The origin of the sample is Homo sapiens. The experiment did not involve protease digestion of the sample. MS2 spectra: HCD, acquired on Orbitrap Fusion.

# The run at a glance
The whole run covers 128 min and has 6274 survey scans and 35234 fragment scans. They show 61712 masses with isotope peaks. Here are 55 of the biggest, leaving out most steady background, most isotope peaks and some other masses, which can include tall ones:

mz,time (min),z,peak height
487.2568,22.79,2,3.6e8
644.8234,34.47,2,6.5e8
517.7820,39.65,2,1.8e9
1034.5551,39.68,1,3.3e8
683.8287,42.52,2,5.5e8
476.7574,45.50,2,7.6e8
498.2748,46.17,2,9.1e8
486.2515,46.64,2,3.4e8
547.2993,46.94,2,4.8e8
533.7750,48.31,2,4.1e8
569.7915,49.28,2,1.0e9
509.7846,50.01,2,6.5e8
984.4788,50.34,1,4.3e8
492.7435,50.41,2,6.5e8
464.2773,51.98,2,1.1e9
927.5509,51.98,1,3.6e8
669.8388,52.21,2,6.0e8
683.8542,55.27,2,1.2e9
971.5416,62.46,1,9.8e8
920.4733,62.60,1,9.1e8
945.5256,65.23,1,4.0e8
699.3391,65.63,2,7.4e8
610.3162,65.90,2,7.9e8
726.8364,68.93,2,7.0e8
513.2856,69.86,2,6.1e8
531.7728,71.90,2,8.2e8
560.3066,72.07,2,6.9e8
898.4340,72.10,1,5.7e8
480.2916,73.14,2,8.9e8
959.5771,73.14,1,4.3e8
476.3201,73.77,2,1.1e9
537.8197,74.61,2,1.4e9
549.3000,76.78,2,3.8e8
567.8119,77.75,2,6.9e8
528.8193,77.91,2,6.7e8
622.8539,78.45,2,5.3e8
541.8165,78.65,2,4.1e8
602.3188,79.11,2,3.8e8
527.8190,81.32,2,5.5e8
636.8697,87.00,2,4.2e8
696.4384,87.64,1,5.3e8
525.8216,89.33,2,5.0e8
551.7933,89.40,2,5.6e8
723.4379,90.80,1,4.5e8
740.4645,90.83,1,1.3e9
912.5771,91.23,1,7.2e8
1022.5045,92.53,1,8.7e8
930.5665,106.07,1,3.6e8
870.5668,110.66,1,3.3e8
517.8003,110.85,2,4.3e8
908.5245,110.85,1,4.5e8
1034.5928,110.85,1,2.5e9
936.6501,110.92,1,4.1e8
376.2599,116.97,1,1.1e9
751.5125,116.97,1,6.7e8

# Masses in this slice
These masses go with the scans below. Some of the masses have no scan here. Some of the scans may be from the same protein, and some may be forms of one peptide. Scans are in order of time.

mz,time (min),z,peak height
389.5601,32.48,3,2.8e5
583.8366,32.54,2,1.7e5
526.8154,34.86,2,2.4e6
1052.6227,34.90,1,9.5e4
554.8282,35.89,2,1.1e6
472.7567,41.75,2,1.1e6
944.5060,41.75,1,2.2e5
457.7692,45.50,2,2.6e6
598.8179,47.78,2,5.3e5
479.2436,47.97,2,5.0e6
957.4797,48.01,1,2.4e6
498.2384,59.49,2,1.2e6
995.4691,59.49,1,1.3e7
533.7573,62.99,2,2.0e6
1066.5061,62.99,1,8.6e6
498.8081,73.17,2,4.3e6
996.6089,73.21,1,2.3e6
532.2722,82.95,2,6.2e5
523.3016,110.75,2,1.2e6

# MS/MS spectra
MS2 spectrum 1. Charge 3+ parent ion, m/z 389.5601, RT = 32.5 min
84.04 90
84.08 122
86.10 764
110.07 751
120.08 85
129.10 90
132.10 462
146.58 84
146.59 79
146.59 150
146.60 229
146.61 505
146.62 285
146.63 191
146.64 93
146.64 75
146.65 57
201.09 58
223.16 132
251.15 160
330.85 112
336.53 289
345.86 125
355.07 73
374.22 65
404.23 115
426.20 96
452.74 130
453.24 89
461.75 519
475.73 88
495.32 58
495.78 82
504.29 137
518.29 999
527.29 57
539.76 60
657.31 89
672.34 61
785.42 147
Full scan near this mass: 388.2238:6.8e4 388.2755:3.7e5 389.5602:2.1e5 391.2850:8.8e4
Putative peptide: HLRAKNSDLL (highly likely)
Source protein: Transcription factor Jun (JUN, P05412)
Peak assignments: imm. K-NH3 (84.08), imm. L/I (86.10), imm. H (110.07), y(1) (132.10), a(2) (223.16), b(2) (251.15), b(7)(2+) (404.23), b(8)-H2O(2+) (452.74), b(8)-NH3(2+) (453.24), b(8)(2+) (461.75), b(9)(2+) (518.29)

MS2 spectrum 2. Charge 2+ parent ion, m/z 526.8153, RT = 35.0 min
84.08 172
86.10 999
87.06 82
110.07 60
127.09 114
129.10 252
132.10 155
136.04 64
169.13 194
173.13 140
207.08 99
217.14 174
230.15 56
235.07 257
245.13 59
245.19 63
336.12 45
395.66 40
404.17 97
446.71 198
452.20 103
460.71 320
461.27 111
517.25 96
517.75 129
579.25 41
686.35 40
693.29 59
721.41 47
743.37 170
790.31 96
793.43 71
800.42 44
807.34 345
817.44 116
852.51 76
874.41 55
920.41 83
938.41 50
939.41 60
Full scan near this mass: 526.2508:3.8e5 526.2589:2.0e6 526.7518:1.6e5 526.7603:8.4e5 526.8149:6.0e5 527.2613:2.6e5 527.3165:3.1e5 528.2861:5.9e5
Putative peptide: SLGERIHKL (highly likely)
Source protein: Cyclin-dependent kinase 16 (CDK16, Q00536)
Peak assignments: imm. K-NH3 (84.08), imm. L/I (86.10), imm. H (110.07), y(1) (132.10), a(2) (173.13), a(3) (230.15), b(8)(2+) (461.27), b(7) (793.43), y(7) (852.51)

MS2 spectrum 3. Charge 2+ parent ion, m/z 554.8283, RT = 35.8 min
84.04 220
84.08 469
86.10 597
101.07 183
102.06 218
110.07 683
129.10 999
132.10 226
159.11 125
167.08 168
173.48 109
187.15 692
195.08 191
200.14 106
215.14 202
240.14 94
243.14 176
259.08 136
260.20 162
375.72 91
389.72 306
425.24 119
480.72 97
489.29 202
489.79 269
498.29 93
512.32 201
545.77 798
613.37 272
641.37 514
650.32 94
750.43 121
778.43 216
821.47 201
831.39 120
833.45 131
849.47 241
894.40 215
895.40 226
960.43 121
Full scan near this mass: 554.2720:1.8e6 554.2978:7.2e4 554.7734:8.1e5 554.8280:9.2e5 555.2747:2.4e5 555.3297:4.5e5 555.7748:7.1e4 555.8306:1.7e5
Putative peptide: RLLEEHAKL (almost certain)
Source protein: B-cell receptor-associated protein 31 (BCAP31, P51572)
Peak assignments: imm. E-H2O (84.04), imm. K-NH3 (84.08), imm. L/I (86.10), imm. E (102.06), imm. H (110.07), y(1) (132.10), y(2) (260.20), b(6)(2+) (389.72), b(7)(2+) (425.24), b(8)(2+) (489.29), b(4) (512.32), a(5) (613.37), b(5) (641.37), a(6) (750.43), b(6) (778.43), a(7) (821.47), b(7) (849.47)

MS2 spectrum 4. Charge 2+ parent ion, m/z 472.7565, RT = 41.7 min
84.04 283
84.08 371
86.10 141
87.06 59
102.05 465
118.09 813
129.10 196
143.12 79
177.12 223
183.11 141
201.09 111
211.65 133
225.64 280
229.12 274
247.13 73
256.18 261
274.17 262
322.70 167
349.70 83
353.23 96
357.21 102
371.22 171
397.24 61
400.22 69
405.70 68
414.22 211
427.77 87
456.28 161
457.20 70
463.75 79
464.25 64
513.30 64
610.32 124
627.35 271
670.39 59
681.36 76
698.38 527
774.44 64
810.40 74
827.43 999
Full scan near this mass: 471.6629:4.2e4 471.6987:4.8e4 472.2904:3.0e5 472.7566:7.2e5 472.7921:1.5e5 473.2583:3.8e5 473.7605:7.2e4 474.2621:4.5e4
Putative peptide: KLDVGNAEV (almost certain)
Source protein: B-cell receptor-associated protein 31 (BCAP31, P51572)
Peak assignments: imm. E-H2O (84.04), imm. K-NH3 (84.08), imm. L/I (86.10), imm. N (87.06), imm. E (102.05), y(1) (118.09), internal-AE (201.09), y(2)-H2O (229.12), y(2) (247.13), b(7)(2+) (349.70), b(3) (357.21), b(8)-NH3(2+) (405.70), b(8)(2+) (414.22), b(4) (456.28), p-H2O(2+) (463.75), p-NH3(2+) (464.25), b(5) (513.30), b(6)-NH3 (610.32), b(6) (627.35), a(7) (670.39), b(7)-NH3 (681.36), b(7) (698.38), b(8)-NH3 (810.40), b(8) (827.43)

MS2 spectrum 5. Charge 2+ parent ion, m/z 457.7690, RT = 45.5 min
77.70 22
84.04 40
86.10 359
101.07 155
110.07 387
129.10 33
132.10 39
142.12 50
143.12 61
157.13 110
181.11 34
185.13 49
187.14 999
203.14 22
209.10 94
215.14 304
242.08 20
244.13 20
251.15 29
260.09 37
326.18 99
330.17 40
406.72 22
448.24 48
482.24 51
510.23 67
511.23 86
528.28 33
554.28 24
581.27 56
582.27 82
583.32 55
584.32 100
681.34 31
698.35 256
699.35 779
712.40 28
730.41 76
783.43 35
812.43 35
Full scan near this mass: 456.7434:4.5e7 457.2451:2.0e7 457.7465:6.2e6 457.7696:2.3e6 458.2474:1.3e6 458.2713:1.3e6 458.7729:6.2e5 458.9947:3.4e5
Putative peptide: ALGQDKVAL (highly likely)
Source protein: Centrosomal protein of 97 kDa (CEP97, Q8IW35)
Peak assignments: imm. Q-NH3 (84.04), imm. L/I (86.10), imm. Q (101.07), y(1) (132.10), a(2) (157.13), b(2) (185.13), y(2) (203.14), b(7) (712.40), y(7) (730.41), b(8) (783.43)
Probably co-isolated: TLDGSLHAV (2+), giving b(2) (215.14), y(3) (326.18), b(3) (330.17), y(6) (583.32), y(7) (698.35)

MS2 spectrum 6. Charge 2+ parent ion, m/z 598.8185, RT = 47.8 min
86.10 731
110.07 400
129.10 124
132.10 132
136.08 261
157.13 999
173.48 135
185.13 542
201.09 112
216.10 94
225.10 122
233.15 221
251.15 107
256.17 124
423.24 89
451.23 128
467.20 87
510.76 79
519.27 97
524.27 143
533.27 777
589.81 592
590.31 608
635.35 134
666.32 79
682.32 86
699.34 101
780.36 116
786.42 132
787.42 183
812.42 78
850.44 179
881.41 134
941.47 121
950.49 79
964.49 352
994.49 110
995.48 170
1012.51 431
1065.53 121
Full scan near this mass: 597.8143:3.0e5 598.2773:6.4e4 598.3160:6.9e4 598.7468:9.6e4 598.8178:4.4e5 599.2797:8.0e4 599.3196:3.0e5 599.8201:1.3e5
Putative peptide: ALAELHSQNTL (almost certain)
Source protein: Transcription factor Jun (JUN, P05412)
Peak assignments: imm. L/I (86.10), imm. H (110.07), y(1) (132.10), a(2) (157.13), b(2) (185.13), internal-AE (201.09), internal-SQ (216.10), internal-HS (225.10), y(2) (233.15), internal-LH (251.15), b(3) (256.17), internal-AELH (451.23), internal-HSQN (467.20), b(10)-H2O(2+) (524.27), b(10)(2+) (533.27), p-H2O(2+) (589.81), p-NH3(2+) (590.31), b(6) (635.35), y(6)-NH3 (682.32), y(6) (699.34), y(7) (812.42), b(8) (850.44), y(8) (941.47), b(9) (964.49), y(9)-H2O (994.49), y(9)-NH3 (995.48), y(9) (1012.51), b(10) (1065.53)

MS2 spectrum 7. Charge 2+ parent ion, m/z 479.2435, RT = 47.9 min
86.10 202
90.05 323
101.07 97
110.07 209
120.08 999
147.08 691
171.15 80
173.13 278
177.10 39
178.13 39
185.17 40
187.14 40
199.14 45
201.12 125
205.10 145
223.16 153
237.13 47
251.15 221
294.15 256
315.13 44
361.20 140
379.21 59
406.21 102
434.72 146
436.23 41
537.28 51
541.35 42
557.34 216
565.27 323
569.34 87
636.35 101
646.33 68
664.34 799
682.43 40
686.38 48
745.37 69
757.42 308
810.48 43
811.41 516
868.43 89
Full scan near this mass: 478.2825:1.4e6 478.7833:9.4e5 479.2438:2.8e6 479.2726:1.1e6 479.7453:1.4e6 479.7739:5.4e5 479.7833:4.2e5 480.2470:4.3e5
Putative peptide: HLQGEVFGA (almost certain)
Source protein: Antigen peptide transporter 1 (TAP1, Q03518)
Peak assignments: imm. L/I (86.10), y(1) (90.05), imm. Q (101.07), imm. H (110.07), imm. F (120.08), y(2) (147.08), internal-FG-CO (177.10), internal-FG (205.10), a(2) (223.16), b(2) (251.15), y(3) (294.15), internal-QGE (315.13), b(3)-H2O (361.20), b(3) (379.21), b(7)(2+) (406.21), b(8)(2+) (434.72), b(4) (436.23), a(5) (537.28), b(5) (565.27), a(6) (636.35), b(6)-H2O (646.33), b(6) (664.34), b(7) (811.41), b(8) (868.43)

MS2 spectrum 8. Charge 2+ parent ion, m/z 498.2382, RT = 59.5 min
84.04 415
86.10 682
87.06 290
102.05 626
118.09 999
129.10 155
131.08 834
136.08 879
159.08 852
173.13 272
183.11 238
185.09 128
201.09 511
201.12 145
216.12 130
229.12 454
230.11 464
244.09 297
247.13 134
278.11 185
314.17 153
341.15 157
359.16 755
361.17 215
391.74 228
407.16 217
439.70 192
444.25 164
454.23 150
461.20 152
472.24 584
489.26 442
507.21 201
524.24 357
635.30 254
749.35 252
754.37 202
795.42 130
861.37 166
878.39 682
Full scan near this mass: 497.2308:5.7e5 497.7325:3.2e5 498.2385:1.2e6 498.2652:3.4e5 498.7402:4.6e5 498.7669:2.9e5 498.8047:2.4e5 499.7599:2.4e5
Putative peptide: SAAEIYNEV (almost certain)
Source protein: Kinesin-like protein KIFC3 (KIFC3, Q9BVG8)
Peak assignments: imm. E-H2O (84.04), imm. L/I (86.10), imm. N (87.06), imm. E (102.05), y(1) (118.09), a(2) (131.08), imm. Y (136.08), b(2) (159.08), internal-AE (201.09), y(2)-H2O (229.12), b(3) (230.11), internal-NE (244.09), y(2) (247.13), internal-YN (278.11), internal-AEI (314.17), b(4)-H2O (341.15), b(4) (359.16), y(3) (361.17), internal-YNE (407.16), a(5) (444.25), b(5)-H2O (454.23), b(5) (472.24), y(4)-NH3 (507.21), y(4) (524.24), b(6) (635.30), b(7) (749.35), b(8)-NH3 (861.37), b(8) (878.39)

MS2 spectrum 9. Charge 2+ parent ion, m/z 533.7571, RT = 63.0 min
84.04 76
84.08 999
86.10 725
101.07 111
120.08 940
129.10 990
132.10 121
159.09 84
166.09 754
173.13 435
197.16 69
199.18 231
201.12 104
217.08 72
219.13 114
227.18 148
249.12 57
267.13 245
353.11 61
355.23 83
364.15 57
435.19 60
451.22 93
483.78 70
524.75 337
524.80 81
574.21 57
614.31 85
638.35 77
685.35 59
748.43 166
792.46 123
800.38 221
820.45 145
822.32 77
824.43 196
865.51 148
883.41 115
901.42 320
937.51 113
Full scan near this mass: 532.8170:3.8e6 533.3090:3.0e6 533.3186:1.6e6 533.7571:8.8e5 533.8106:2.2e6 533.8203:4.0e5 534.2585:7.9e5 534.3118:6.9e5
Putative peptide: ILQDGSADTF (almost certain)
Source protein: Antigen peptide transporter 1 (TAP1, Q03518)
Peak assignments: imm. Q-NH3 (84.04), imm. L/I (86.10), imm. Q (101.07), imm. F (120.08), y(1) (166.09), a(2) (199.18), internal-DT (217.08), b(2) (227.18), y(2)-H2O (249.12), y(2) (267.13), b(3) (355.23), y(3)-H2O (364.15), y(4)-H2O (435.19), p-H2O(2+) (524.75), b(6) (614.31), b(7) (685.35), b(8) (800.38), y(8)-H2O (822.32), b(9)-H2O (883.41), b(9) (901.42)

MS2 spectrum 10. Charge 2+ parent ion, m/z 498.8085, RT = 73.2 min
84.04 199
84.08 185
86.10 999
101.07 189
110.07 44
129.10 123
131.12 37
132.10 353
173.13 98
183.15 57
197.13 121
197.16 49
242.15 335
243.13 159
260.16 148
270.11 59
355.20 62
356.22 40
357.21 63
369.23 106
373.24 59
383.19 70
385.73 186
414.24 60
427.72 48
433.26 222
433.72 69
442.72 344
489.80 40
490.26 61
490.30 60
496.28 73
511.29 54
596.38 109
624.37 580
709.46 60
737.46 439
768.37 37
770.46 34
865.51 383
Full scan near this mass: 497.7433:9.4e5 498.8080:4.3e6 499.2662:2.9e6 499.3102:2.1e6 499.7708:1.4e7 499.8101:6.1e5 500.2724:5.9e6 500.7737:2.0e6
Putative peptide: KLDGPILQI (almost certain)
Source protein: Zinc finger CCHC domain-containing protein 8 (ZCCHC8, Q6NZY4)
Peak assignments: imm. Q-NH3 (84.04), imm. K-NH3 (84.08), imm. L/I (86.10), imm. Q (101.07), y(1) (132.10), y(2)-H2O (242.15), y(2)-NH3 (243.13), y(2) (260.16), internal-DGP (270.11), y(3)-NH3 (356.22), b(3) (357.21), b(7)(2+) (369.23), y(3) (373.24), internal-LDGP (383.19), b(4) (414.24), b(8)(2+) (433.26), p-H2O(2+) (489.80), p-NH3(2+) (490.30), b(5) (511.29), a(6) (596.38), b(6) (624.37), a(7) (709.46), b(7) (737.46), b(8) (865.51)

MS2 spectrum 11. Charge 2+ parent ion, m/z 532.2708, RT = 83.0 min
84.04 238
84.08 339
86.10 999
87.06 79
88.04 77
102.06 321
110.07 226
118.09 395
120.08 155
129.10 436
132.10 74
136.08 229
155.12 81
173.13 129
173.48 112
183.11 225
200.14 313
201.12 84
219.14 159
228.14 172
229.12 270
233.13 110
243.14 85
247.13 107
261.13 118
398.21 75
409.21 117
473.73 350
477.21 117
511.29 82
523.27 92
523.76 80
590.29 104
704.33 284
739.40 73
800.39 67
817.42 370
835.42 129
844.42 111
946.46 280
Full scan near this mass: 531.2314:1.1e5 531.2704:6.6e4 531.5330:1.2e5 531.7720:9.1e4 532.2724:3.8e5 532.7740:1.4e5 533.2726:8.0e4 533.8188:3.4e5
Putative peptide: M(ox)LSELNLEV (almost certain)
Source protein: Kinesin-like protein KIFC3 (KIFC3, Q9BVG8)
Peak assignments: imm. E-H2O (84.04), imm. L/I (86.10), imm. N (87.06), imm. E (102.06), y(1) (118.09), internal-LS-CO (173.13), internal-LS-H2O (183.11), internal-LN-CO (200.14), internal-LS (201.12), internal-LN (228.14), y(2)-H2O (229.12), a(2) (233.13), internal-EL (243.14), y(2) (247.13), b(2) (261.13), b(4) (477.21), p-H2O(2+) (523.27), p-NH3(2+) (523.76), b(5) (590.29), b(6) (704.33), b(7)-NH3 (800.39), b(7) (817.42), b(8) (946.46)

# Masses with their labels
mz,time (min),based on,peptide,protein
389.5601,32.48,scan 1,HLRAKNSDLL,JUN
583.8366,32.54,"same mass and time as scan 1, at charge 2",HLRAKNSDLL,JUN
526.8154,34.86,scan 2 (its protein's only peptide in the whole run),SLGERIHKL,CDK16 (rests on one peptide)
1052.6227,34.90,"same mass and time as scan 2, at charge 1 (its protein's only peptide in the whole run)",SLGERIHKL,CDK16 (rests on one peptide)
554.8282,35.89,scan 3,RLLEEHAKL,BCAP31
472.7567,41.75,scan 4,KLDVGNAEV,BCAP31
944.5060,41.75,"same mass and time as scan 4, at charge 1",KLDVGNAEV,BCAP31
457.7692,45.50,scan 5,ALGQDKVAL,CEP97
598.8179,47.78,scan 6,ALAELHSQNTL,JUN
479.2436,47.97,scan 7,HLQGEVFGA,TAP1
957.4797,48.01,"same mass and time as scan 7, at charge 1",HLQGEVFGA,TAP1
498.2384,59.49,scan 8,SAAEIYNEV,KIFC3
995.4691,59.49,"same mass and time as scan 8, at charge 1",SAAEIYNEV,KIFC3
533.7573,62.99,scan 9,ILQDGSADTF,TAP1
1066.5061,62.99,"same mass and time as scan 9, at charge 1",ILQDGSADTF,TAP1
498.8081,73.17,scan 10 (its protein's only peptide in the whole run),KLDGPILQI,ZCCHC8 (rests on one peptide)
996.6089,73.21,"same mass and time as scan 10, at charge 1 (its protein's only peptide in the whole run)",KLDGPILQI,ZCCHC8 (rests on one peptide)
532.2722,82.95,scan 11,M(ox)LSELNLEV,KIFC3
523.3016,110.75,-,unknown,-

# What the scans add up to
- Scans 1 and 6: 2 peptides of Transcription factor Jun (JUN, P05412). These scans cover residues 52-61 and 117-127 of its 331 residues.
- Scans 3 and 4: 2 peptides of B-cell receptor-associated protein 31 (BCAP31, P51572). These scans cover residues 167-175 and 225-233 of its 246 residues.
- Scans 7 and 9: 2 peptides of Antigen peptide transporter 1 (TAP1, Q03518). These scans cover residues 215-224 and 259-267 of its 748 residues.
- Scans 8 and 11: 2 peptides of Kinesin-like protein KIFC3 (KIFC3, Q9BVG8). These scans cover residues 197-205 and 573-581 of its 833 residues.